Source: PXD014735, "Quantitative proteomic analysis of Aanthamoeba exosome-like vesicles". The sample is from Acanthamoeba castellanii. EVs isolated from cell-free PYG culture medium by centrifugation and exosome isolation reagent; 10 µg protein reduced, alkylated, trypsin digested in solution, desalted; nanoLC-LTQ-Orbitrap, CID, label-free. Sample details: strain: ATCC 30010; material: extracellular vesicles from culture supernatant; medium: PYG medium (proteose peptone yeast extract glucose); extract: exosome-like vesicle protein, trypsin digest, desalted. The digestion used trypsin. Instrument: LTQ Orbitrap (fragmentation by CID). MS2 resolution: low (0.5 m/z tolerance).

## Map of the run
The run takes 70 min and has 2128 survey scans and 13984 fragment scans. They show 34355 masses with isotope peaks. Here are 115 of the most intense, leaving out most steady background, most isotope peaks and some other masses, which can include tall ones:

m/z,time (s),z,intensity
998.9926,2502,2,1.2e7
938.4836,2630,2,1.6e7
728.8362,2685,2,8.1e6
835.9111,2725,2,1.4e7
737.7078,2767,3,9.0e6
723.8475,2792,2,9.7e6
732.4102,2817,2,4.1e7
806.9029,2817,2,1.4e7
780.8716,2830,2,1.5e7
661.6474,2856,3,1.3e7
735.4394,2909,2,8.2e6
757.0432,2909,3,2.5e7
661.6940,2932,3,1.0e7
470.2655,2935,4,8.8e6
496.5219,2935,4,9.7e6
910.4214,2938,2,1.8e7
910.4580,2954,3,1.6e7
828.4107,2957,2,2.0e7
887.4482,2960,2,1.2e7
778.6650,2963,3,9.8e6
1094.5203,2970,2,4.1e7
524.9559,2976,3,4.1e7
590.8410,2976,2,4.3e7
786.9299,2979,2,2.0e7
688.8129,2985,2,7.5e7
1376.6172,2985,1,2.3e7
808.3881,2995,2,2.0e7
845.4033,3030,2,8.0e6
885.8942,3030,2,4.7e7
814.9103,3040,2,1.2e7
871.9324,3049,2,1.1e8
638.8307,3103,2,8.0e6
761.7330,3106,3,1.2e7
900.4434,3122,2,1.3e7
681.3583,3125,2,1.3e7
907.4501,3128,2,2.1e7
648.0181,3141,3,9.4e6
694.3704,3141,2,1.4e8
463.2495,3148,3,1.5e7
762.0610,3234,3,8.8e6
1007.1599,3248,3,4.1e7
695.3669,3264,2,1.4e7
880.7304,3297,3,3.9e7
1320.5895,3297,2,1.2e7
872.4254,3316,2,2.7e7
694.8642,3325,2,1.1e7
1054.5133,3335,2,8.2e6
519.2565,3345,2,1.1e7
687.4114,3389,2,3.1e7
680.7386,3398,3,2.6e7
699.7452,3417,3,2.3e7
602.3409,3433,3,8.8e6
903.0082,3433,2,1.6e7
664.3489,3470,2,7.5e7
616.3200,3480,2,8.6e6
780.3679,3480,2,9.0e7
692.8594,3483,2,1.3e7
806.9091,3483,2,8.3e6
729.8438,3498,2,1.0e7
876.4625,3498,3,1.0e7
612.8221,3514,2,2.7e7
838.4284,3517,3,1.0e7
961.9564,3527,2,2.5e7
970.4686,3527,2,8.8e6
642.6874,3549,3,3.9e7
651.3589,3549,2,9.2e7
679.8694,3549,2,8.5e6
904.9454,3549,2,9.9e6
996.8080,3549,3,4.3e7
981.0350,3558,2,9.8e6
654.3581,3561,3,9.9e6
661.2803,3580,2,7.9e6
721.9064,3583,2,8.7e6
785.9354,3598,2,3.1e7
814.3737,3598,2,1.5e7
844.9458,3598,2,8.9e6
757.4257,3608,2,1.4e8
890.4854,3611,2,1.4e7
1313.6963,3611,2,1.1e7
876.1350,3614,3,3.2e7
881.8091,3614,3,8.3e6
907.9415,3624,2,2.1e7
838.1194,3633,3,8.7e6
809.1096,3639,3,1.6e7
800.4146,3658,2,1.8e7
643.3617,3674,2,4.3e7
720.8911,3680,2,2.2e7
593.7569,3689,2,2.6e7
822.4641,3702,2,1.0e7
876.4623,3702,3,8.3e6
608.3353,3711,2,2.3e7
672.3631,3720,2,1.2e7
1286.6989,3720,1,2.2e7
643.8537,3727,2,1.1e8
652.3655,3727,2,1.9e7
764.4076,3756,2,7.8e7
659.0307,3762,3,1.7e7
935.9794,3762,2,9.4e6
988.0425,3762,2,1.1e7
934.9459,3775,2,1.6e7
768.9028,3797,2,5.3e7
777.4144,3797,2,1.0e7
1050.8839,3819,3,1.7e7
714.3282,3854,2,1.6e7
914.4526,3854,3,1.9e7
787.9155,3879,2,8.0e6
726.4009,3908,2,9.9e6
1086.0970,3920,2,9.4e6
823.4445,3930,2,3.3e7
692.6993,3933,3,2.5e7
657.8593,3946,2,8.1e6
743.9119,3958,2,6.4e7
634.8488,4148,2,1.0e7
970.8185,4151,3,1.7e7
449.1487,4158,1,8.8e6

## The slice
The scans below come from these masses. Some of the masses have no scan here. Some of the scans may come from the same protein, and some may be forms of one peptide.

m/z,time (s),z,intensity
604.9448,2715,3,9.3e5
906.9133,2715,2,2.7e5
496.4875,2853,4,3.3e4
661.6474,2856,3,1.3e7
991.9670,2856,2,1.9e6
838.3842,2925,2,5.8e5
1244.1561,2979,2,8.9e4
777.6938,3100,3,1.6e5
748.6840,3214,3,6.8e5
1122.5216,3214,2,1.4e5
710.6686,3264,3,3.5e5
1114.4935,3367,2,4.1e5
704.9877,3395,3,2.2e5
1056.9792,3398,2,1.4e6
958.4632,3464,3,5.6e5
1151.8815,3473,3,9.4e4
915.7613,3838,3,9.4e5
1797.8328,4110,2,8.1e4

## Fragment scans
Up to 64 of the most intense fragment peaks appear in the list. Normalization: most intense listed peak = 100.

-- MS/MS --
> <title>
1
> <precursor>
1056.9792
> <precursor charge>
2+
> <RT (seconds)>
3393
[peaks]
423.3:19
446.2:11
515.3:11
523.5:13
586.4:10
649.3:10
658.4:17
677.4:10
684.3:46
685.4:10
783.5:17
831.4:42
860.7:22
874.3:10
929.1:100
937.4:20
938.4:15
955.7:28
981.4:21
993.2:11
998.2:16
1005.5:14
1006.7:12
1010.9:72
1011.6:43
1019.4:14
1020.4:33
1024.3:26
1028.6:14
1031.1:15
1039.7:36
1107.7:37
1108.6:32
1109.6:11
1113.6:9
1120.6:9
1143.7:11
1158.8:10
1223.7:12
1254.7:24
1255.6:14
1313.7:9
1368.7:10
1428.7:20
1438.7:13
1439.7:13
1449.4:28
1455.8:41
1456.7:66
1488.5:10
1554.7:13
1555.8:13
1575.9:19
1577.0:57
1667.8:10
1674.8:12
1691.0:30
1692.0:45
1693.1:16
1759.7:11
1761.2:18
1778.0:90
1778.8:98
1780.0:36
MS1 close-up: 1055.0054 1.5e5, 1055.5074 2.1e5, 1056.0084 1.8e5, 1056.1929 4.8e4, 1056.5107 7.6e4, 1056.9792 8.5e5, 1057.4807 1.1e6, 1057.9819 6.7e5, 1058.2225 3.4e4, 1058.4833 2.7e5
Matched peaks: 423.3 y4 | 446.2 b5 | 658.4 b7 | 937.4 y8 | 938.4 y8 13C | 1107.7 y10 | 1108.6 y10 13C | 1158.8 b12-18 | 1254.7 y11 | 1255.6 y11 13C | 1313.7 b13 | 1368.7 y12 | 1428.7 b14 | 1438.7 y13-17 | 1439.7 y13-17 13C | 1455.8 y13 | 1554.7 y14 | 1555.8 y14 13C | 1575.9 b15 | 1667.8 y15 | 1691.0 b16 | 1778.0 b17 | 1778.8 b17 13C
Suggested sequence: DGTTAIVSNFGLHDFDSPYG (0.99)
Source protein: Leucine-binding protein domain-containing protein (ACA1_279470, L8H749)

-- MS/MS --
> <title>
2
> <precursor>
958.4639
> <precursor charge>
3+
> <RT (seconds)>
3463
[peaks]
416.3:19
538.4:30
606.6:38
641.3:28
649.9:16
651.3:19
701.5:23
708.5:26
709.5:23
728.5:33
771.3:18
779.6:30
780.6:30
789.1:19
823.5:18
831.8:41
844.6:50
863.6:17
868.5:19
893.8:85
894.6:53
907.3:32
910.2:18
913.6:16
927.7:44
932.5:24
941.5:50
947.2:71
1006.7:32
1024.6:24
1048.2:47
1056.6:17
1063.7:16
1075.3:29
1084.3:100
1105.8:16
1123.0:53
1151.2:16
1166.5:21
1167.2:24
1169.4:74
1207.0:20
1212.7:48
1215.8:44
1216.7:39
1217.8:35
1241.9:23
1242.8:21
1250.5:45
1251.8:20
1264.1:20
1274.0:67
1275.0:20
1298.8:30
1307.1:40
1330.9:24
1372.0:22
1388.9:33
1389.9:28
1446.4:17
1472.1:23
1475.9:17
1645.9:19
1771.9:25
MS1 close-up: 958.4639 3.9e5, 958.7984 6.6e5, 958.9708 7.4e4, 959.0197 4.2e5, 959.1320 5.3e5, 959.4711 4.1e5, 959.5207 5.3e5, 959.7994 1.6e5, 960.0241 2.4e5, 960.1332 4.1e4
Matched peaks: 416.3 a5 | 538.4 y4 | 606.6 y11(2+) | 649.9 y12(2+) | 651.3 y5 | 708.5 y6 | 779.6 b15-18(2+) or y7 | 831.8 b16(2+) | 907.3 y16(2+) | 1048.2 b20(2+) | 1056.6 y19-18(2+) | 1166.5 y21(2+) | 1215.8 y22(2+) | 1250.5 b24(2+) | 1298.8 y12 or y24-18(2+)
Suggested sequence: GTTAIVSNFGLHDFDSPYGDAGLYLSR (0.90)
Source protein: Leucine-binding protein domain-containing protein (ACA1_279470, L8H749)

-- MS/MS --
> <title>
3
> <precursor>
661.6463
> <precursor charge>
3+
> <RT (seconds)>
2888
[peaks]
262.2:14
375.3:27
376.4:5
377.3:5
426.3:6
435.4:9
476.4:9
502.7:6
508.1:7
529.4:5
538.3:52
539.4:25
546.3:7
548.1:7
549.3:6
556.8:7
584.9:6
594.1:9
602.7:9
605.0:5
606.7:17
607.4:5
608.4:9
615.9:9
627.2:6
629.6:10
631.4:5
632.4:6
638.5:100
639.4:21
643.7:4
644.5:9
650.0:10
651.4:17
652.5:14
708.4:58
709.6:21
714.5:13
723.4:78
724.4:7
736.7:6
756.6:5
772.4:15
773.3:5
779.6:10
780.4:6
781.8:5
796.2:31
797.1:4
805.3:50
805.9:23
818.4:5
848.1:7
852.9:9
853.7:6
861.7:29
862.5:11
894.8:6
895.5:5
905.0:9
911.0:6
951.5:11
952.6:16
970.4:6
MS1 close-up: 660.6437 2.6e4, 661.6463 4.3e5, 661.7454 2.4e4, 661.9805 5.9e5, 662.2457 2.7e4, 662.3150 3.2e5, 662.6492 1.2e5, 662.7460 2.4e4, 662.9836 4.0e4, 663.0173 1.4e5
Against scan 2, the neutral mass is about 890.45 Da lighter. Shared peaks include scan 2's y4, y5, y6, y11(2+) and y12(2+). Shifted by that mass, divided by the ion's charge: scan 2's b20(2+) to 602.7 (b11(2+) here), b24(2+) to 805.3 (b15(2+) here).
Matched peaks: 262.2 y2 | 375.3 y3 | 376.4 y3 13C | 435.4 b8(2+) | 476.4 y9(2+) | 538.3 y4 | 539.4 y4 13C | 602.7 b11(2+) | 606.7 y11(2+) | 638.5 b12(2+) | 650.0 y12(2+) | 651.4 y5 | 708.4 y6 | 709.6 y6 13C | 714.5 b14-18(2+) | 723.4 b14(2+) | 772.4 b7 | 773.3 b7 13C | 779.6 y7 | 805.3 b15(2+) | 861.7 b16(2+) | 905.0 b17(2+) | 951.5 y9
Suggested sequence: GLHDFDSPYGDAGLYLSR (0.99)
Source protein: Leucine-binding protein domain-containing protein (ACA1_279470, L8H749)

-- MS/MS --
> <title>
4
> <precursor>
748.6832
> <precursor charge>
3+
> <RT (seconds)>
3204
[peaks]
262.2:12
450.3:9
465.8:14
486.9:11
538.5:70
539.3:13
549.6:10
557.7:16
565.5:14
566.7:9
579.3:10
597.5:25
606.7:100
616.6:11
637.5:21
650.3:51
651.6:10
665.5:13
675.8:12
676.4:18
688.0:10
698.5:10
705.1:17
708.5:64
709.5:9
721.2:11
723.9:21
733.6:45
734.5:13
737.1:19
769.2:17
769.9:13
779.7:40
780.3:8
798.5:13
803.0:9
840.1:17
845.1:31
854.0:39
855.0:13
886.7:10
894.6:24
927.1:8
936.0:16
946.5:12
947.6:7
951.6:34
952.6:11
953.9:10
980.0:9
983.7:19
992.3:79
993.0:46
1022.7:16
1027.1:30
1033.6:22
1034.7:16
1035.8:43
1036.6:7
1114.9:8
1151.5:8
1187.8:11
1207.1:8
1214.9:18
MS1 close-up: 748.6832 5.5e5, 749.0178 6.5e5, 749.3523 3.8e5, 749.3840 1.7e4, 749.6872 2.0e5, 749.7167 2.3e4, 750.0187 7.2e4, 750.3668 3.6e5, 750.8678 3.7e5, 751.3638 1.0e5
Compared with scan 3, this peptide measures about 261.11 Da heavier. The peaks in common include that scan's y4, y5, y6, y7, y9, y11(2+) and y12(2+). Moved by the same mass, divided by the ion's charge: that scan's b7 to 1033.6 (b9 here), b11(2+) to 733.6 (b13(2+) here), b12(2+) to 769.2 (b14(2+) here), b14(2+) to 854.0 (b16(2+) here), b17(2+) to 1035.8 (b19(2+) here).
Matched peaks: 262.2 y2 or b2 | 538.5 y4 | 539.3 y4 13C | 606.7 y11(2+) | 650.3 y12(2+) | 651.6 y5 | 675.8 b12(2+) | 708.5 y6 | 709.5 y6 13C | 733.6 b13(2+) | 769.2 b14(2+) | 779.7 y7 | 845.1 b16-18(2+) | 854.0 b16(2+) | 894.6 y8 | 946.5 b8 | 947.6 b8 13C | 951.6 y9 | 952.6 y9 13C | 992.3 y18(2+) or b18(2+) | 1033.6 b9 | 1034.7 b9 13C | 1035.8 b19(2+) | 1114.9 y10
Suggested sequence: NFGLHDFDSPYGDAGLYLSR (0.99)
Source protein: Leucine-binding protein domain-containing protein (ACA1_279470, L8H749)

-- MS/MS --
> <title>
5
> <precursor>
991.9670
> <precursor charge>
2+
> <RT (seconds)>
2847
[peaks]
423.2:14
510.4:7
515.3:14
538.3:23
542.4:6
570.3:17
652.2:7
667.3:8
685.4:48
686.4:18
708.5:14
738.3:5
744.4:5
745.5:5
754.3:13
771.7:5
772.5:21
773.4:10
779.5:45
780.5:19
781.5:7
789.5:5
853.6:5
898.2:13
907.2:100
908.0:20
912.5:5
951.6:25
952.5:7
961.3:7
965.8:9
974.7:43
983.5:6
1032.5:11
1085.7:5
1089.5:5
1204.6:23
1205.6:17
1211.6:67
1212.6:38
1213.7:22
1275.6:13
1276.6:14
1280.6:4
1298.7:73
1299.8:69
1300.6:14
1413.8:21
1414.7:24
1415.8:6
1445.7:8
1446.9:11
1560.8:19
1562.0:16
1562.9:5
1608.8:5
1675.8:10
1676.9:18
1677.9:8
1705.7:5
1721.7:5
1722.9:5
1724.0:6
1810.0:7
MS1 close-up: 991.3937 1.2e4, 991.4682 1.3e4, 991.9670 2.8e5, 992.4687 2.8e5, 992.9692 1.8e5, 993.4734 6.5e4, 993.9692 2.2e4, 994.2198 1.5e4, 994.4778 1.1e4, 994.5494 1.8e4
Same neutral mass as scan 3, at another charge. Recurring here: scan 3's b7, y4, y6, y7 and y9.
Matched peaks: 423.2 b4 | 538.3 y4 | 542.4 a5 | 570.3 b5 | 667.3 b6-18 | 685.4 b6 | 686.4 b6 13C | 708.5 y6 | 744.4 a7 | 754.3 b7-18 | 772.5 b7 | 773.4 b7 13C | 779.5 y7 | 780.5 y7 13C | 907.2 y16(2+) | 951.6 y9 | 952.5 y9 13C | 1032.5 b9 | 1089.5 b10 | 1204.6 b11 | 1205.6 b11 13C | 1211.6 y11 | 1212.6 y11 13C | 1275.6 b12 | 1280.6 y12-18 | 1298.7 y12 | 1299.8 y12 13C | 1413.8 y13 | 1445.7 b14 | 1560.8 y14 | 1562.0 y14 13C | 1608.8 b15 | 1675.8 y15 | 1721.7 b16 | 1722.9 b16 13C
Suggested sequence: GLHDFDSPYGDAGLYLSR (0.99)
Source protein: Leucine-binding protein domain-containing protein (ACA1_279470, L8H749)

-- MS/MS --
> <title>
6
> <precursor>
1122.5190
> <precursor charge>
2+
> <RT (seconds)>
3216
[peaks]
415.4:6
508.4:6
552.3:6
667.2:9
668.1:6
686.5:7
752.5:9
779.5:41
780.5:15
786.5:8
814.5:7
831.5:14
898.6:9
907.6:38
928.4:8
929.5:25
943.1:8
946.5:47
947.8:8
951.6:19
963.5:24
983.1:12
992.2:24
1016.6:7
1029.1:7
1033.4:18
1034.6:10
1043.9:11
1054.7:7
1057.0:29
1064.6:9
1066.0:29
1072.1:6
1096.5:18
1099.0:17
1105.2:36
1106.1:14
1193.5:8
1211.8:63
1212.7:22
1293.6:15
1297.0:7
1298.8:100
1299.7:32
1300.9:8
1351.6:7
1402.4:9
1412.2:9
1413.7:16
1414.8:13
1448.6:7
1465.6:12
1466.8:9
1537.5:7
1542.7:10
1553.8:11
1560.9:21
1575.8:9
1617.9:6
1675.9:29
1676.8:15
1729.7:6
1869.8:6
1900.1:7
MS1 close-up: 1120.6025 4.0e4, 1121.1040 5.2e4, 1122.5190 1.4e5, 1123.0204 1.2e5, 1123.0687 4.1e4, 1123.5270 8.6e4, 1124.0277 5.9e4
The same neutral mass as scan 4, in a different charge state and at about the same time. Shared peaks include that scan's b8, b9, y7 and y9.
Matched peaks: 415.4 b4-17 | 552.3 b5-17 | 779.5 y7 | 780.5 y7 13C | 814.5 b7-17 | 831.5 b7 | 928.4 b8-18 | 929.5 b8-17 | 946.5 b8 | 951.6 y9 | 963.5 y17(2+) | 983.1 y18-18(2+) or b18-18(2+) | 992.2 y18(2+) or b18(2+) | 1016.6 b9-17 | 1033.4 b9 | 1034.6 b9 13C | 1211.8 y11 | 1212.7 y11 13C | 1293.6 b11 | 1298.8 y12 | 1299.7 y12 13C | 1413.7 y13 | 1414.8 y13 13C | 1448.6 b13-17 | 1465.6 b13 | 1466.8 b13 13C | 1542.7 y14-18 | 1560.9 y14 | 1575.8 b15-18 | 1675.9 y15 | 1676.8 y15 13C | 1869.8 b17
Suggested sequence: NFGLHDFDSPYGDAGLYLSR (0.99)
Source protein: Leucine-binding protein domain-containing protein (ACA1_279470, L8H749)

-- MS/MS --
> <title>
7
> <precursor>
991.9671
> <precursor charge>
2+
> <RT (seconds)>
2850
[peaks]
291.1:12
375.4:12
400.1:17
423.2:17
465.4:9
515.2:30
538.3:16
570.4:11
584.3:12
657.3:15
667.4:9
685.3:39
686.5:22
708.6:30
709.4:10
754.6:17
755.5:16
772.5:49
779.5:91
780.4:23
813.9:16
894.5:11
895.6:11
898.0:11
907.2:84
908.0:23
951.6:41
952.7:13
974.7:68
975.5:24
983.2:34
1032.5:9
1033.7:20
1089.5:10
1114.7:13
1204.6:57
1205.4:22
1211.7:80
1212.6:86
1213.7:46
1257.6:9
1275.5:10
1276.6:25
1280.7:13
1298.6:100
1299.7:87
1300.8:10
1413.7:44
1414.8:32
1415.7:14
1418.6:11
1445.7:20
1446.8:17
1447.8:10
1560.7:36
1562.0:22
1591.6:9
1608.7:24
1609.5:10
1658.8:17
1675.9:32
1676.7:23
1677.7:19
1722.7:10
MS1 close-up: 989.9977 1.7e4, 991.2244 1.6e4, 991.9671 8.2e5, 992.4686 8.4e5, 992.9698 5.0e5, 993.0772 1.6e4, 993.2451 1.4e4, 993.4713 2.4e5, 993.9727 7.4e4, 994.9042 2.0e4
Same precursor as scan 5 and at about the same time. The peaks in common include that scan's y7, y9, y11, y12, y13, y14, y15 and y16(2+).
Matched peaks: 375.4 y3 | 423.2 b4 | 538.3 y4 | 570.4 b5 | 657.3 a6 | 667.4 b6-18 | 685.3 b6 | 686.5 b6 13C | 708.6 y6 | 709.4 y6 13C | 754.6 b7-18 | 772.5 b7 | 779.5 y7 | 780.4 y7 13C | 894.5 y8 | 907.2 y16(2+) | 951.6 y9 | 952.7 y9 13C | 983.2 precursor-18(2+) | 1032.5 b9 | 1089.5 b10 | 1114.7 y10 | 1204.6 b11 | 1205.4 b11 13C | 1211.7 y11 | 1257.6 b12-18 | 1275.5 b12 | 1280.7 y12-18 | 1298.6 y12 | 1299.7 y12 13C | 1413.7 y13 | 1414.8 y13 13C | 1445.7 b14 | 1446.8 b14 13C | 1560.7 y14 | 1608.7 b15 | 1609.5 b15 13C | 1658.8 y15-17 | 1675.9 y15 | 1676.7 y15 13C
Suggested sequence: GLHDFDSPYGDAGLYLSR (0.99)
Source protein: Leucine-binding protein domain-containing protein (ACA1_279470, L8H749)

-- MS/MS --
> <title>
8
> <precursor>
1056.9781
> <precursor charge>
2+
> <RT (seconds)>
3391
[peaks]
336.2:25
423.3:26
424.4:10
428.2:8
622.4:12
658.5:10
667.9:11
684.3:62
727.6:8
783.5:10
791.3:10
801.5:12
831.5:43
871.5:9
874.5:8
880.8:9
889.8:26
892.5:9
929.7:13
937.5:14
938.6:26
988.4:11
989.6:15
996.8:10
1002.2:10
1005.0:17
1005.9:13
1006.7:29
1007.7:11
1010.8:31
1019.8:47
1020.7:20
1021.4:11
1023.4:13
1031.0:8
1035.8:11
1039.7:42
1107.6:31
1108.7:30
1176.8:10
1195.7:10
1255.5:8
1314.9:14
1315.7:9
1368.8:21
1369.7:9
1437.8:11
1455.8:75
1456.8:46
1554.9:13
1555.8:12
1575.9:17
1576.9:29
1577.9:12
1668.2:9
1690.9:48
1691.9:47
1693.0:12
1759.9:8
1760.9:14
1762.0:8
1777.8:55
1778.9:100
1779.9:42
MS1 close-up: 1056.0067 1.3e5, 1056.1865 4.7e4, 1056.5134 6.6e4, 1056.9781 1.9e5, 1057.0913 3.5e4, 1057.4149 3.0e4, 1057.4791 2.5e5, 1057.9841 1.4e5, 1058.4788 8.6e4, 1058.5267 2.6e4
The same precursor as scan 1 and at about the same time. Recurring here: scan 1's b16, b17, y4, y8, y10, y12, y13 and y14.
Matched peaks: 336.2 y3 | 423.3 y4 | 424.4 y4 13C | 428.2 b5-18 | 658.5 b7 | 727.6 b8-18 | 831.5 a9 | 889.8 b17(2+) | 937.5 y8 | 989.6 b10-17 | 1006.7 b10 | 1007.7 b10 13C | 1019.8 b19(2+) | 1107.6 y10 | 1176.8 b12 | 1368.8 y12 | 1369.7 y12 13C | 1437.8 y13-18 | 1455.8 y13 | 1456.8 y13 13C | 1554.9 y14 | 1555.8 y14 13C | 1575.9 b15 | 1690.9 b16 | 1691.9 b16 13C | 1759.9 b17-18 | 1760.9 b17-17 | 1762.0 b17-17 13C | 1777.8 b17
Suggested sequence: DGTTAIVSNFGLHDFDSPYG (0.99)
Source protein: Leucine-binding protein domain-containing protein (ACA1_279470, L8H749)

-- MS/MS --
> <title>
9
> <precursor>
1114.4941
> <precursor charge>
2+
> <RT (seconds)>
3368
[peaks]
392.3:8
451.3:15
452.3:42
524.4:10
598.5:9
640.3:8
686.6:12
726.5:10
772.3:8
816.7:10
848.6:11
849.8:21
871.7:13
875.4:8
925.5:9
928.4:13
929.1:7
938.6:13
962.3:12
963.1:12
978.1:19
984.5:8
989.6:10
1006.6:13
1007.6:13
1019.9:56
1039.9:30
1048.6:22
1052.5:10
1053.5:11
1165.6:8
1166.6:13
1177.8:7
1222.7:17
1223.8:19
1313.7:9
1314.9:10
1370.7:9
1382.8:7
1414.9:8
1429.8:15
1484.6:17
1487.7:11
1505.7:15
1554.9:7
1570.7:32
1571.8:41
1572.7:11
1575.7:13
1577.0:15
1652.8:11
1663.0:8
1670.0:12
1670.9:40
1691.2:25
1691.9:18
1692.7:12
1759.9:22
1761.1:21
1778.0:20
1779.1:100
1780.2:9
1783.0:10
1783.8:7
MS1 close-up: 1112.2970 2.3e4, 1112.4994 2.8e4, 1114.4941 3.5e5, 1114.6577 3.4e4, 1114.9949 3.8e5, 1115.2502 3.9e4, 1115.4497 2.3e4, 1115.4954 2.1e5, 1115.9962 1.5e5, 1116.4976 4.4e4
Compared with scan 1, the neutral mass is about 115.03 Da heavier. The peaks in common include that scan's b13, b15, b16 and b17. Shifted by that mass: that scan's y8 to 1052.5 (y9 here), y10 to 1222.7 (y11 here), y13 to 1570.7 (y14 here), y14 to 1670.0 (y15 here), y15 to 1783.0 (y16 here).
Matched peaks: 451.3 y4 | 929.1 b18-18(2+) | 978.1 y18(2+) | 989.6 b10-17 | 1006.6 b10 | 1019.9 b19(2+) or y19-18(2+) | 1052.5 y9 | 1165.6 y10 | 1222.7 y11 | 1313.7 b13 | 1570.7 y14 | 1575.7 b15 | 1652.8 y15-17 | 1670.0 y15 | 1691.2 b16 | 1759.9 b17-18 | 1778.0 b17 | 1783.0 y16 | 1783.8 y16 13C
Suggested sequence: DGTTAIVSNFGLHDFDSPYGD (0.99)
Source protein: Leucine-binding protein domain-containing protein (ACA1_279470, L8H749)

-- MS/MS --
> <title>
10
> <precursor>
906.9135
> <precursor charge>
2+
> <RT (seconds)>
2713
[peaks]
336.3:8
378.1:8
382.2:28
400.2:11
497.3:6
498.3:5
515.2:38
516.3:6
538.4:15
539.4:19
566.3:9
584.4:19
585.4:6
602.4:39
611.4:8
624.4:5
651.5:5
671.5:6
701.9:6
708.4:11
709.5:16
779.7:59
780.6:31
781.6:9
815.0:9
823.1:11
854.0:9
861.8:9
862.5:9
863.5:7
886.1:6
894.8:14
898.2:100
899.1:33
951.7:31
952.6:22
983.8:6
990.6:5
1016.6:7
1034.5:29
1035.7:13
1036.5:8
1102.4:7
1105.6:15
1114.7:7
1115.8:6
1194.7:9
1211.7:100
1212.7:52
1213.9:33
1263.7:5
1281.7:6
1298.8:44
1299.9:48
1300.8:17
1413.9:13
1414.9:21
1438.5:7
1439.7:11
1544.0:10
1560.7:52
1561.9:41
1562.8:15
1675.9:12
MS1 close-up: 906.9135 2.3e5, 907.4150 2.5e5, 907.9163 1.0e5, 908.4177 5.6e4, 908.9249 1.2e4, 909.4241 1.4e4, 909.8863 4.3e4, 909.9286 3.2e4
Against scan 3, this peptide measures about 170.10 Da lighter. Recurring here: that scan's y4, y5, y6, y7 and y9. Moved by the same mass: scan 3's b7 to 602.4 (b5 here).
Matched peaks: 382.2 b3-18 | 400.2 b3 | 497.3 b4-18 | 515.2 b4 | 516.3 b4 13C | 538.4 y4 | 584.4 b5-18 | 585.4 b5-18 13C | 602.4 b5 | 651.5 y5 | 671.5 a6 | 708.4 y6 | 779.7 y7 | 780.6 y7 13C | 862.5 b7 | 898.2 precursor-18(2+) | 951.7 y9 | 952.6 y9 13C | 1016.6 b9-18 | 1034.5 b9 | 1035.7 b9 13C | 1105.6 b10 | 1114.7 y10 | 1115.8 y10 13C | 1194.7 y11-17 | 1211.7 y11 | 1212.7 y11 13C | 1281.7 y12-17 | 1298.8 y12 | 1413.9 y13 | 1560.7 y14 | 1561.9 y14 13C | 1675.9 y15
Suggested sequence: HDFDSPYGDAGLYLSR (0.99)
Source protein: Leucine-binding protein domain-containing protein (ACA1_279470, L8H749)

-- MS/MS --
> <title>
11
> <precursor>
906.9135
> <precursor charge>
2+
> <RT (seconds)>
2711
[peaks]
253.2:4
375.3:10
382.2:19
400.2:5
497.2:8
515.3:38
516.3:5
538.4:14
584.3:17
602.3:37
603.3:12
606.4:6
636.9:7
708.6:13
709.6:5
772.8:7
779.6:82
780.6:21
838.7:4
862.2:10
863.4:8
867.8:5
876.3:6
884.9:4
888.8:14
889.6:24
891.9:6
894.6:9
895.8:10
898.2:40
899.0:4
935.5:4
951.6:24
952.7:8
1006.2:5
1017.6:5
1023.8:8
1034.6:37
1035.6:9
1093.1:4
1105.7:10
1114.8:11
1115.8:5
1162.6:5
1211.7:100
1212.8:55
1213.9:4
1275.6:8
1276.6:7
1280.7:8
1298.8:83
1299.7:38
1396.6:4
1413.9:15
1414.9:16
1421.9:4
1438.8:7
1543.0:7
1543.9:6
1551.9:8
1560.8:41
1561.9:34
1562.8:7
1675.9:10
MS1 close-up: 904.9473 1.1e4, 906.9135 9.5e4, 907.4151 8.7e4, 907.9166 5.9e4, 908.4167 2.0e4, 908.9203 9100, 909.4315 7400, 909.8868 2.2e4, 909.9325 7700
Same precursor as scan 10 and at about the same time. Shared peaks include scan 10's y7, y9, y10, y11, y12, y13, y14 and y15.
Matched peaks: 253.2 b2 | 375.3 y3 | 382.2 b3-18 | 400.2 b3 | 497.2 b4-18 | 515.3 b4 | 516.3 b4 13C | 538.4 y4 | 584.3 b5-18 | 602.3 b5 | 603.3 b5 13C | 606.4 y11(2+) | 708.6 y6 | 709.6 y6 13C | 779.6 y7 | 780.6 y7 13C | 838.7 y15(2+) | 862.2 b7 | 894.6 y8 | 898.2 precursor-18(2+) | 951.6 y9 | 952.7 y9 13C | 1034.6 b9 | 1035.6 b9 13C | 1105.7 b10 | 1114.8 y10 | 1115.8 y10 13C | 1162.6 b11 | 1211.7 y11 | 1212.8 y11 13C | 1275.6 b12 | 1276.6 b12 13C | 1280.7 y12-18 | 1298.8 y12 | 1299.7 y12 13C | 1396.6 y13-17 | 1413.9 y13 | 1414.9 y13 13C | 1438.8 b13 | 1543.0 y14-18 | 1551.9 b14 | 1560.8 y14 | 1561.9 y14 13C | 1675.9 y15
Suggested sequence: HDFDSPYGDAGLYLSR (0.99)
Source protein: Leucine-binding protein domain-containing protein (ACA1_279470, L8H749)

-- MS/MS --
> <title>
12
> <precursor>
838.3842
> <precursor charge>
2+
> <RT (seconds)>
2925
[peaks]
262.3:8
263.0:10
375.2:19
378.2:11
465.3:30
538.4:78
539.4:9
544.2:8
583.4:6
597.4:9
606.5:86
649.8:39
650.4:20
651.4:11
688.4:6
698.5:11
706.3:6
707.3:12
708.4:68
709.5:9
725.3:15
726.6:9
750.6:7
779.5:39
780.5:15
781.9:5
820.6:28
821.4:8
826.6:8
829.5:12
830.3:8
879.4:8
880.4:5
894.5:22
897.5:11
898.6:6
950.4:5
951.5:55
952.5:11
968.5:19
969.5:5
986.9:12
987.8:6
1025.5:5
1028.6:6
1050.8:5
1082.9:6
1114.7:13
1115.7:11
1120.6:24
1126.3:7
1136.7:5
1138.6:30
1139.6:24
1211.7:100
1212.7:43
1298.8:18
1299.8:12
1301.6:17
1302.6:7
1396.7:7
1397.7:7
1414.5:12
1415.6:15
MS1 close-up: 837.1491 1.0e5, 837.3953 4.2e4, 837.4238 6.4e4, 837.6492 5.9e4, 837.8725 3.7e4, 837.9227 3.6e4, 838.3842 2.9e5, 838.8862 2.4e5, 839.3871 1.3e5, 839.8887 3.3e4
Against scan 10, this peptide measures about 137.06 Da lighter. Shared peaks include scan 10's y4, y6, y7, y9, y10, y11 and y12. Moved by the same mass: that scan's b3 to 263.0 (b2 here), b4 to 378.2 (b3 here), b5 to 465.3 (b4 here), b7 to 725.3 (b6 here), b9 to 897.5 (b8 here).
Matched peaks: 262.3 y2 | 263.0 b2 | 375.2 y3 | 378.2 b3 | 465.3 b4 | 538.4 y4 | 539.4 y4 13C | 544.2 b5-18 | 606.5 y11(2+) | 649.8 y12(2+) | 698.5 y13-18(2+) | 707.3 b6-18 | 708.4 y6 | 709.5 y6 13C | 725.3 b6 | 779.5 y7 | 780.5 y7 13C | 829.5 precursor-18(2+) | 879.4 b8-18 | 880.4 b8-18 13C | 894.5 y8 | 897.5 b8 | 898.6 b8 13C | 950.4 b9-18 | 951.5 y9 | 952.5 y9 13C | 968.5 b9 | 969.5 b9 13C | 1025.5 b10 | 1114.7 y10 | 1115.7 y10 13C | 1120.6 b11-18 | 1138.6 b11 | 1139.6 b11 13C | 1211.7 y11 | 1212.7 y11 13C | 1298.8 y12 | 1299.8 y12 13C | 1301.6 b12 | 1302.6 b12 13C | 1414.5 b13
Suggested sequence: DFDSPYGDAGLYLSR (0.99)
Source protein: Leucine-binding protein domain-containing protein (ACA1_279470, L8H749)

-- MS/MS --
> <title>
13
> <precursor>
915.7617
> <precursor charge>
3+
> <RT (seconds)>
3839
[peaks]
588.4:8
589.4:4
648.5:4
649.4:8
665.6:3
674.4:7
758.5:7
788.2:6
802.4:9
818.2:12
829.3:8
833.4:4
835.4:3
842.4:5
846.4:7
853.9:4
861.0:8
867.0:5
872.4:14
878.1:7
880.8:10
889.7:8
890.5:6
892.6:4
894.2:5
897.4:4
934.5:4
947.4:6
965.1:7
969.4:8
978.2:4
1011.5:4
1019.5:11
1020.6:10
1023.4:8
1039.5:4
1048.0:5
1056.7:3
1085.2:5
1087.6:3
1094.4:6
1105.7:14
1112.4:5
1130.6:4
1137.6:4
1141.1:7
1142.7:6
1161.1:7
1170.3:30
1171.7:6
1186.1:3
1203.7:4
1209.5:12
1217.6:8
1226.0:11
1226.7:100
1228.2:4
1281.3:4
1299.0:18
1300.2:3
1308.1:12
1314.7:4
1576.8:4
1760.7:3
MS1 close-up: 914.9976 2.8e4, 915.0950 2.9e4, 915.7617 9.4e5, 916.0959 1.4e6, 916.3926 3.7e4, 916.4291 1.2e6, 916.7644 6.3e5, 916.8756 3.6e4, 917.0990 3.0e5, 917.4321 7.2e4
Matched peaks: 880.8 b17-18(2+) or b17-17(2+) | 889.7 b17(2+) | 1019.5 b19(2+) | 1048.0 b20(2+) | 1105.7 b21(2+) | 1141.1 b22(2+) | 1186.1 y22(2+) | 1226.0 b24(2+) | 1299.0 b25-18(2+) or b25-17(2+)
Suggested sequence: DGTTAIVSNFGLHDFDSPYGDAGLYL (0.75)
Source protein: Leucine-binding protein domain-containing protein (ACA1_279470, L8H749), if the peptide is right

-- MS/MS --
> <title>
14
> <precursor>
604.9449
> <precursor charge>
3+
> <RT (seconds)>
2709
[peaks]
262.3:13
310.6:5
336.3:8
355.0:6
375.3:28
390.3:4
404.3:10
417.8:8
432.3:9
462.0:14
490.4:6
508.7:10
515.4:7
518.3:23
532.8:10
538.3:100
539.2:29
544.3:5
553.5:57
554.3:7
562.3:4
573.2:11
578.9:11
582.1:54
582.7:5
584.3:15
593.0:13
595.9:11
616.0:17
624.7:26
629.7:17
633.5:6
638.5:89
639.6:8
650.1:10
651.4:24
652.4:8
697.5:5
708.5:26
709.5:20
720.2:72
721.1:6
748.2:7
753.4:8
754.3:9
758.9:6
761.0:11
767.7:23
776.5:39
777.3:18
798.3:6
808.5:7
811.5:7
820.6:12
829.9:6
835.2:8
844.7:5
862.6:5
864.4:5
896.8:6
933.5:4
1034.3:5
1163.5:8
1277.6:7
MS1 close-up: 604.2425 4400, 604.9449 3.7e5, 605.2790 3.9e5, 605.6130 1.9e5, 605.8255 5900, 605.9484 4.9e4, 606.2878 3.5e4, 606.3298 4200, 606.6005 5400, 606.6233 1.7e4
Same neutral mass as scan 10, at another charge and at about the same time. Shared peaks include that scan's b4, b9, y4, y5 and y6.
Matched peaks: 262.3 y2 | 355.0 y6(2+) | 375.3 y3 | 390.3 y7(2+) | 508.7 b9-18(2+) | 515.4 b4 | 538.3 y4 | 539.2 y4 13C | 544.3 b10-18(2+) | 553.5 b10(2+) | 582.1 b11(2+) | 584.3 b5-18 | 638.5 b12(2+) | 650.1 y12(2+) | 651.4 y5 | 652.4 y5 13C | 708.5 y6 | 720.2 b13(2+) | 776.5 b14(2+) | 933.5 y9-18 | 1034.3 b9
Suggested sequence: HDFDSPYGDAGLYLSR (0.99)
Source protein: Leucine-binding protein domain-containing protein (ACA1_279470, L8H749)

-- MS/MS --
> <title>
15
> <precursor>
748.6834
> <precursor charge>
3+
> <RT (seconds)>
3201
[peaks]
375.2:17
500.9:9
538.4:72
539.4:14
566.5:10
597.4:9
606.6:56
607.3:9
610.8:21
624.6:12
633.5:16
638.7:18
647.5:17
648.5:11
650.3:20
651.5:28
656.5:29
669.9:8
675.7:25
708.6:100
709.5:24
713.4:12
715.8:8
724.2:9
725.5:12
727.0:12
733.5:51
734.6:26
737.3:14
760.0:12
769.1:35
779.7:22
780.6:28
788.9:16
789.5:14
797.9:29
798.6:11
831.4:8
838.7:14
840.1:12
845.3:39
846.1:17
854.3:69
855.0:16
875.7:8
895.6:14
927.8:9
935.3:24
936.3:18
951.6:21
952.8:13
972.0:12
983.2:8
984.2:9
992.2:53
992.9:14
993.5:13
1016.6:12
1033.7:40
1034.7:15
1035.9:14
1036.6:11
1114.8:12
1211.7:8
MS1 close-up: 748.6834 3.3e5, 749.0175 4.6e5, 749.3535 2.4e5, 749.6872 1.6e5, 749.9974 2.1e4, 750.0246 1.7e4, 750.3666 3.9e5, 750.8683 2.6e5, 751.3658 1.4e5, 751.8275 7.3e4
Same precursor as scan 4 and at about the same time. Shared peaks include scan 4's b19(2+), y4, y5, y6, y7, y9, y10 and y11(2+).
Matched peaks: 375.2 y3 | 538.4 y4 | 539.4 y4 13C | 606.6 y11(2+) | 633.5 y5-18 | 647.5 b11(2+) | 651.5 y5 | 708.6 y6 | 709.5 y6 13C | 733.5 b13(2+) | 769.1 b14(2+) | 779.7 y7 | 831.4 b7 | 838.7 y15(2+) | 854.3 b16(2+) | 951.6 y9 | 992.2 y18(2+) or b18(2+) | 1033.7 b9 | 1034.7 b9 13C | 1035.9 b19(2+) | 1114.8 y10 | 1211.7 y11
Suggested sequence: NFGLHDFDSPYGDAGLYLSR (0.99)
Source protein: Leucine-binding protein domain-containing protein (ACA1_279470, L8H749)

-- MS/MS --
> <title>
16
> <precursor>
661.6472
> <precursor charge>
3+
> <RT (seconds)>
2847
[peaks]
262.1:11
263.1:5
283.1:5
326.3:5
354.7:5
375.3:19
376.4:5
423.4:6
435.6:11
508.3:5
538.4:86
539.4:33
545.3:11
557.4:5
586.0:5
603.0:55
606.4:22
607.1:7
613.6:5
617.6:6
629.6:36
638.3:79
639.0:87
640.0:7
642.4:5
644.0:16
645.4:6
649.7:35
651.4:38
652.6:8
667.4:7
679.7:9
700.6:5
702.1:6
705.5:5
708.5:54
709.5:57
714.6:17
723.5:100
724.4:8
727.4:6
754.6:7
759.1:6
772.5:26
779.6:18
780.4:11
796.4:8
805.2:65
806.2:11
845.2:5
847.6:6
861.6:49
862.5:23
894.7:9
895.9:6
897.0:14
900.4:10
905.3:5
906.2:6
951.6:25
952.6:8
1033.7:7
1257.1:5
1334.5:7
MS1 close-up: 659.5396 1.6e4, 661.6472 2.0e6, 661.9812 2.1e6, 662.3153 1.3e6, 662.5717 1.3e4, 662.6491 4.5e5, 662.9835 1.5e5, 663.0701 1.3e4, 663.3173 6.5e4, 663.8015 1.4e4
The same neutral mass as scan 7, in a different charge state and at about the same time. Recurring here: that scan's b4, b7, y3, y4, y6, y7, y8 and y9.
Matched peaks: 262.1 y2 | 326.3 y5(2+) | 354.7 y6(2+) | 375.3 y3 | 376.4 y3 13C | 423.4 b4 | 435.6 b8(2+) | 538.4 y4 | 539.4 y4 13C | 545.3 b10(2+) | 603.0 b11(2+) | 606.4 y11(2+) | 629.6 b12-18(2+) | 638.3 b12(2+) | 649.7 y12(2+) | 651.4 y5 | 652.6 y5 13C | 708.5 y6 | 714.6 b14-18(2+) | 723.5 b14(2+) | 772.5 b7 | 779.6 y7 | 780.4 y7 13C | 805.2 b15(2+) | 861.6 b16(2+) | 894.7 y8 | 895.9 b17-18(2+) | 905.3 b17(2+) | 951.6 y9 | 952.6 y9 13C
Suggested sequence: GLHDFDSPYGDAGLYLSR (0.99)
Source protein: Leucine-binding protein domain-containing protein (ACA1_279470, L8H749)

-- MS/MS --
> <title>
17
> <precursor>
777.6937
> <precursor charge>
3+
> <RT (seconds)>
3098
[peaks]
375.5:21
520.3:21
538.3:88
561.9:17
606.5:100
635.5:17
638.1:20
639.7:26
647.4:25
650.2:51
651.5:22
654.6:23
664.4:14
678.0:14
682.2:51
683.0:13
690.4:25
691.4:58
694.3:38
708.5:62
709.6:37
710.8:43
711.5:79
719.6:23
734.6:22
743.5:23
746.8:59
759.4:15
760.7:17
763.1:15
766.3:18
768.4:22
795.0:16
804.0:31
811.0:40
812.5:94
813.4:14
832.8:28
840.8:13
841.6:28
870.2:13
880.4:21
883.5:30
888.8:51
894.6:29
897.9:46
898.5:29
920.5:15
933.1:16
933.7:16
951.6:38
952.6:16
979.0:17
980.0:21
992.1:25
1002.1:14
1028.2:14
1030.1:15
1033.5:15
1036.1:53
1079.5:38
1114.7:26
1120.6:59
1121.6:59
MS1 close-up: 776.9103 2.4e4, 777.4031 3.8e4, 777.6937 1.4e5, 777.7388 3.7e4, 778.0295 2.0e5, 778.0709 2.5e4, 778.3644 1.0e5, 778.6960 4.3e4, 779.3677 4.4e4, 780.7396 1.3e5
Relative to scan 15, this peptide measures about 87.03 Da heavier. The peaks in common include scan 15's y4, y5, y6, y9, y10 and y11(2+). Moved by the same mass, divided by the ion's charge: that scan's b9 to 1120.6 (b10 here), b14(2+) to 812.5 (b15(2+) here), b16(2+) to 897.9 (b17(2+) here).
Matched peaks: 520.3 y4-18 | 538.3 y4 | 606.5 y11(2+) | 650.2 y12(2+) | 651.5 y5 | 708.5 y6 | 709.6 y6 13C | 719.6 b13(2+) | 812.5 b15(2+) | 894.6 y8 | 897.9 b17(2+) | 951.6 y9 | 952.6 y9 13C | 979.0 b18(2+) | 992.1 y18(2+) | 1033.5 b9 | 1114.7 y10 | 1120.6 b10
Suggested sequence: SNFGLHDFDSPYGDAGLYLSR (0.99)
Source protein: Leucine-binding protein domain-containing protein (ACA1_279470, L8H749)

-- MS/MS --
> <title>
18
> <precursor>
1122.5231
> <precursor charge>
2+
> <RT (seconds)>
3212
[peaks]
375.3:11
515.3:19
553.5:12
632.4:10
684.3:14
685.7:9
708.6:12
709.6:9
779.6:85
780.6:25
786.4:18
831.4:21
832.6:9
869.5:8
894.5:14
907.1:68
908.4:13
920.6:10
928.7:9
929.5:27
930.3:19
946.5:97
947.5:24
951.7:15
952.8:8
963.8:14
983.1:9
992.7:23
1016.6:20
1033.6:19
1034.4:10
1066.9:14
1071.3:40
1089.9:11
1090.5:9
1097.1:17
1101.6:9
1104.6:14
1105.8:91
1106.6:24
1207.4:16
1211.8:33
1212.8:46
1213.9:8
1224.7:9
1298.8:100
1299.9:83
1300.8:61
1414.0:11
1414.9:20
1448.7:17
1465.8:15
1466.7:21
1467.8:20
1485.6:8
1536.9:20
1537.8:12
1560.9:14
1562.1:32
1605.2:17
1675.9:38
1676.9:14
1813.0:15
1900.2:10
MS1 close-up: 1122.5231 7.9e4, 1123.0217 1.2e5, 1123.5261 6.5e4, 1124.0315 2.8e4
The same neutral mass as scan 15, at another charge and at about the same time. Recurring here: scan 15's b7, b9, y3, y6, y7, y9 and y11.
Matched peaks: 375.3 y3 | 684.3 b6 | 708.6 y6 | 779.6 y7 | 780.6 y7 13C | 831.4 b7 | 832.6 b7 13C | 894.5 y8 | 907.1 y16(2+) | 929.5 b8-17 | 946.5 b8 | 947.5 b8 13C | 951.7 y9 | 952.8 y9 13C | 963.8 y17(2+) | 983.1 y18-18(2+) or b18-18(2+) | 1016.6 b9-17 | 1033.6 b9 | 1034.4 b9 13C | 1211.8 y11 | 1298.8 y12 | 1299.9 y12 13C | 1448.7 b13-17 | 1465.8 b13 | 1536.9 b14 | 1537.8 b14 13C | 1560.9 y14 | 1675.9 y15 | 1676.9 y15 13C | 1813.0 y16
Suggested sequence: NFGLHDFDSPYGDAGLYLSR (0.99)
Source protein: Leucine-binding protein domain-containing protein (ACA1_279470, L8H749)

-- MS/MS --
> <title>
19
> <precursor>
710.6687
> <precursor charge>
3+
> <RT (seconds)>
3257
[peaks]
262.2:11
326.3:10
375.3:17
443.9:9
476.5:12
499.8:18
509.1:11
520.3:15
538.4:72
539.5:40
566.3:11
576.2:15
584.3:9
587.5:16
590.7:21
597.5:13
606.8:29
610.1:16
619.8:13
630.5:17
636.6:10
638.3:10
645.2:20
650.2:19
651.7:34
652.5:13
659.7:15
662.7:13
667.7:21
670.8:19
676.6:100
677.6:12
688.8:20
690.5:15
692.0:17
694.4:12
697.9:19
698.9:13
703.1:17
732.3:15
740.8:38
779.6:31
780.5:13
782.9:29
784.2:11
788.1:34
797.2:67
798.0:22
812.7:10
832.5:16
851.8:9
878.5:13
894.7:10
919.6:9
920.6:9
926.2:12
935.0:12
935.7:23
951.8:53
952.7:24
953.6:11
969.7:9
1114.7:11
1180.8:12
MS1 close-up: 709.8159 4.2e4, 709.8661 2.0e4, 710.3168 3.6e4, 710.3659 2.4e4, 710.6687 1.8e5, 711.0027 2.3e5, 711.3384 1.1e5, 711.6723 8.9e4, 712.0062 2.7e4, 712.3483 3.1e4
Compared with scan 6, this peptide measures about 114.04 Da lighter. Shared peaks include scan 6's y7 and y9. Moved by the same mass: scan 6's b8 to 832.5 (b7 here), b9 to 919.6 (b8 here).
Matched peaks: 262.2 y2 | 375.3 y3 | 476.5 y9(2+) | 509.1 b9(2+) | 538.4 y4 | 590.7 b10(2+) | 606.8 y11(2+) | 610.1 b11-18(2+) | 650.2 y12(2+) | 651.7 y5 | 652.5 y5 13C | 667.7 b12-18(2+) | 676.6 b12(2+) | 703.1 b13-18(2+) | 740.8 b14(2+) | 779.6 y7 | 780.5 y7 13C | 788.1 b15-18(2+) | 797.2 b15(2+) | 832.5 b7 | 878.5 b16(2+) | 894.7 y8 | 919.6 b8 | 935.0 b17(2+) | 951.8 y9 | 952.7 y9 13C | 1114.7 y10
Suggested sequence: FGLHDFDSPYGDAGLYLSR (0.99)
Source protein: Leucine-binding protein domain-containing protein (ACA1_279470, L8H749)

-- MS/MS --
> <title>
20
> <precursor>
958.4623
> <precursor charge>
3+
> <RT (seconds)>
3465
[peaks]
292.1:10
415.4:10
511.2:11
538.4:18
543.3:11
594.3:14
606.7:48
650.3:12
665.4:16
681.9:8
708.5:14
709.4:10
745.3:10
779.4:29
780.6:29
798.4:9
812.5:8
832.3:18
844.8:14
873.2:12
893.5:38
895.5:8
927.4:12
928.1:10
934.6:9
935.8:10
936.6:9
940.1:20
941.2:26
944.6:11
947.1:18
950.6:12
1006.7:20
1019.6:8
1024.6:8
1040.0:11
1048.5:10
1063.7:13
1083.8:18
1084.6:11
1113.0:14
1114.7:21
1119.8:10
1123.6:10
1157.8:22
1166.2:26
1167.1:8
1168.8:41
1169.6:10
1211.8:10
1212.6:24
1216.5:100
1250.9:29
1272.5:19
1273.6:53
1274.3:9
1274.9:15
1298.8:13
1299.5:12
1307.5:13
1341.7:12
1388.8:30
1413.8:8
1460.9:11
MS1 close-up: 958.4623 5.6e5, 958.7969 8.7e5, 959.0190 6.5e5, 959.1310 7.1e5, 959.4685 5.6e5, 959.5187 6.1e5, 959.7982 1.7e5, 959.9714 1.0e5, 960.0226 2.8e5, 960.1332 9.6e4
Same precursor as scan 2 and at about the same time. Shared peaks include that scan's b20(2+), y4, y6, y11(2+) and y21(2+).
Matched peaks: 538.4 y4 | 543.3 b6 | 606.7 y11(2+) | 708.5 y6 | 779.4 y7 | 832.3 b16(2+) | 934.6 y9-17 | 1048.5 b20(2+) | 1083.8 b21(2+) | 1114.7 y10 | 1166.2 y21(2+) | 1168.8 b23(2+) | 1211.8 y11 | 1272.5 y23(2+) | 1298.8 y12 | 1413.8 y13 | 1460.9 b14
Suggested sequence: GTTAIVSNFGLHDFDSPYGDAGLYLSR (0.90)
Source protein: Leucine-binding protein domain-containing protein (ACA1_279470, L8H749)

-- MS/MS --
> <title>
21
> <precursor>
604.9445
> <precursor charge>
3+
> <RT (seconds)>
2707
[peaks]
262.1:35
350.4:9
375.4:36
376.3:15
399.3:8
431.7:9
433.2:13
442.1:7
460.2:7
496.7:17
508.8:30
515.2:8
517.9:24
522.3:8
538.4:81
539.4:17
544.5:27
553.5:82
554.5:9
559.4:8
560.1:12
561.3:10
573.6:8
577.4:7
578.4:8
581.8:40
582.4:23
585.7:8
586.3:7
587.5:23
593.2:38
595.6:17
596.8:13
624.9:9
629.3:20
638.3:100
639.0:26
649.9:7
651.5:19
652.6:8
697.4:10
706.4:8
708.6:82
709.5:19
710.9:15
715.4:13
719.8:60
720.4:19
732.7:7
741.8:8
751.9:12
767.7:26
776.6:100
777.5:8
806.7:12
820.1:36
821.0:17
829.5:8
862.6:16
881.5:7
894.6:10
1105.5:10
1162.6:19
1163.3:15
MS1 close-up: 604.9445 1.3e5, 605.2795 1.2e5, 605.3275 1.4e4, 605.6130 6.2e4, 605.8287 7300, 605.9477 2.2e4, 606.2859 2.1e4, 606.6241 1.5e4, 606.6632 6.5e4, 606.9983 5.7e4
Same neutral mass as scan 10, in a different charge state and at about the same time. Shared peaks include that scan's b4, b10, y4, y5 and y6.
Matched peaks: 262.1 y2 | 350.4 b6(2+) | 375.4 y3 | 431.7 b7(2+) | 460.2 b8(2+) | 508.8 b9-18(2+) | 515.2 b4 | 517.9 b9(2+) | 538.4 y4 | 539.4 y4 13C | 544.5 b10-18(2+) | 553.5 b10(2+) | 581.8 b11(2+) | 638.3 b12(2+) | 649.9 y12(2+) | 651.5 y5 | 652.6 y5 13C | 708.6 y6 | 709.5 y6 13C | 710.9 b13-18(2+) | 719.8 b13(2+) | 776.6 b14(2+) | 820.1 b15(2+) | 829.5 y15-18(2+) | 894.6 y8 | 1105.5 b10 | 1162.6 b11
Suggested sequence: HDFDSPYGDAGLYLSR (0.99)
Source protein: Leucine-binding protein domain-containing protein (ACA1_279470, L8H749)

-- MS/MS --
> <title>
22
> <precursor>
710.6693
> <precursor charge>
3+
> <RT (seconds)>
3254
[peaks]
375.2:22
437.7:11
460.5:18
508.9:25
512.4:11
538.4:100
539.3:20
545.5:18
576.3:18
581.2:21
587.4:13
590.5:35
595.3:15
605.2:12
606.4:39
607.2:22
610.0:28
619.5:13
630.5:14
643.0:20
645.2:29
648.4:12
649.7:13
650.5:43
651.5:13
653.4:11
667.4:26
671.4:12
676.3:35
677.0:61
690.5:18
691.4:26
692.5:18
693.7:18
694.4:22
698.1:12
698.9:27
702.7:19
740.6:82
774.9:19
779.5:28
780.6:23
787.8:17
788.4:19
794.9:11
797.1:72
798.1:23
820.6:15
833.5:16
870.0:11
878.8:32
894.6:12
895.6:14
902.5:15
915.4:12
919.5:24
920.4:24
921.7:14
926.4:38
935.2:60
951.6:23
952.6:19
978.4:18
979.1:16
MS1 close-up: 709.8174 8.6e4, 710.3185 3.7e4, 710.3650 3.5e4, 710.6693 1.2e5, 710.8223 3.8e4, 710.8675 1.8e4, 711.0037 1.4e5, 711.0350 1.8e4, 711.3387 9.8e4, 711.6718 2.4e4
Same precursor as scan 19 and at about the same time. Shared peaks include that scan's b16(2+), b17(2+), y3, y4, y7, y8, y9 and y11(2+).
Matched peaks: 375.2 y3 | 508.9 b9(2+) | 538.4 y4 | 539.3 y4 13C | 590.5 b10(2+) | 606.4 y11(2+) | 676.3 b12(2+) | 740.6 b14(2+) | 779.5 y7 | 797.1 b15(2+) | 878.8 b16(2+) | 894.6 y8 | 919.5 b8 | 935.2 b17(2+) | 951.6 y9 | 978.4 b18(2+)
Suggested sequence: FGLHDFDSPYGDAGLYLSR (0.99)
Source protein: Leucine-binding protein domain-containing protein (ACA1_279470, L8H749)

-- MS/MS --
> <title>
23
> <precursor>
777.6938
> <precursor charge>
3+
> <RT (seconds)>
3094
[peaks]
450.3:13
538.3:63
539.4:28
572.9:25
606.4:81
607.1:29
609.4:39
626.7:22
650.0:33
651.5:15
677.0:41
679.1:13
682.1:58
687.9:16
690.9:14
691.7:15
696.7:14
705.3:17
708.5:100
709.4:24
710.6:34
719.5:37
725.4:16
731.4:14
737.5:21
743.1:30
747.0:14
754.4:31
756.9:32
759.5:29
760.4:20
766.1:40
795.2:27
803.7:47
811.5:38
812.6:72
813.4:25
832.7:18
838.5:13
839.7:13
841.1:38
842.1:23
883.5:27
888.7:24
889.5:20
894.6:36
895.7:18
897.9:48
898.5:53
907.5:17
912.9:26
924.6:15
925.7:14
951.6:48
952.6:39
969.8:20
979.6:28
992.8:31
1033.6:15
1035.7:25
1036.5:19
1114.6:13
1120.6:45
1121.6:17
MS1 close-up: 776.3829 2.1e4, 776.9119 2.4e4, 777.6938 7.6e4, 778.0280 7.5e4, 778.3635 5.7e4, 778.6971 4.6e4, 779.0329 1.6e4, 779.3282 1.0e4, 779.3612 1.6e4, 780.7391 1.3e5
The same precursor as scan 17 and at about the same time. Shared peaks include scan 17's y4, y5, y6, y8, y9, y10, y11(2+) and y12(2+).
Matched peaks: 538.3 y4 | 539.4 y4 13C | 606.4 y11(2+) | 609.4 b11(2+) | 650.0 y12(2+) | 651.5 y5 | 690.9 b12(2+) | 708.5 y6 | 709.4 y6 13C | 719.5 b13(2+) | 812.6 b15(2+) | 838.5 y15(2+) | 841.1 b16(2+) | 894.6 y8 | 895.7 y8 13C | 951.6 y9 | 1033.6 b9 | 1035.7 b19(2+) | 1114.6 y10 | 1120.6 b10 | 1121.6 b10 13C
Suggested sequence: SNFGLHDFDSPYGDAGLYLSR (0.99)
Source protein: Leucine-binding protein domain-containing protein (ACA1_279470, L8H749)

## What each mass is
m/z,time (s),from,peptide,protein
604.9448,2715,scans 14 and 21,HDFDSPYGDAGLYLSR,Leucine-binding protein domain-containing protein (L8H749)
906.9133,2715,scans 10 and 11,HDFDSPYGDAGLYLSR,Leucine-binding protein domain-containing protein (L8H749)
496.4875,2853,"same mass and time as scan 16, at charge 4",GLHDFDSPYGDAGLYLSR,Leucine-binding protein domain-containing protein (L8H749)
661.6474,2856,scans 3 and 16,GLHDFDSPYGDAGLYLSR,Leucine-binding protein domain-containing protein (L8H749)
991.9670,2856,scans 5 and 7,GLHDFDSPYGDAGLYLSR,Leucine-binding protein domain-containing protein (L8H749)
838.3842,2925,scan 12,DFDSPYGDAGLYLSR,Leucine-binding protein domain-containing protein (L8H749)
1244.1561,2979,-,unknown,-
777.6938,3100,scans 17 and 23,SNFGLHDFDSPYGDAGLYLSR,Leucine-binding protein domain-containing protein (L8H749)
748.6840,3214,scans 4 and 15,NFGLHDFDSPYGDAGLYLSR,Leucine-binding protein domain-containing protein (L8H749)
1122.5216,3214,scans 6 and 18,NFGLHDFDSPYGDAGLYLSR,Leucine-binding protein domain-containing protein (L8H749)
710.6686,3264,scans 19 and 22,FGLHDFDSPYGDAGLYLSR,Leucine-binding protein domain-containing protein (L8H749)
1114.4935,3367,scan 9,DGTTAIVSNFGLHDFDSPYGD,Leucine-binding protein domain-containing protein (L8H749)
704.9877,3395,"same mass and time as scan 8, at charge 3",DGTTAIVSNFGLHDFDSPYG,Leucine-binding protein domain-containing protein (L8H749)
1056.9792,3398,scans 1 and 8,DGTTAIVSNFGLHDFDSPYG,Leucine-binding protein domain-containing protein (L8H749)
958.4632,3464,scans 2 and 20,GTTAIVSNFGLHDFDSPYGDAGLYLSR,Leucine-binding protein domain-containing protein (L8H749)
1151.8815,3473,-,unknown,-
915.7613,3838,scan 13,DGTTAIVSNFGLHDFDSPYGDAGLYL (uncertain),"Leucine-binding protein domain-containing protein (L8H749), if the peptide is right"
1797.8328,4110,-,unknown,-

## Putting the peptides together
- Scans 1, 2, 3, 4, 5, 6, 7, 8, 9, 10, 11, 12, 14, 15, 16, 17, 18, 19, 20, 21, 22 and 23: 9 peptides of Leucine-binding protein domain-containing protein (ACA1_279470, L8H749). These scans cover residues 67-94 of its 586 residues. Scan 13 may belong here too.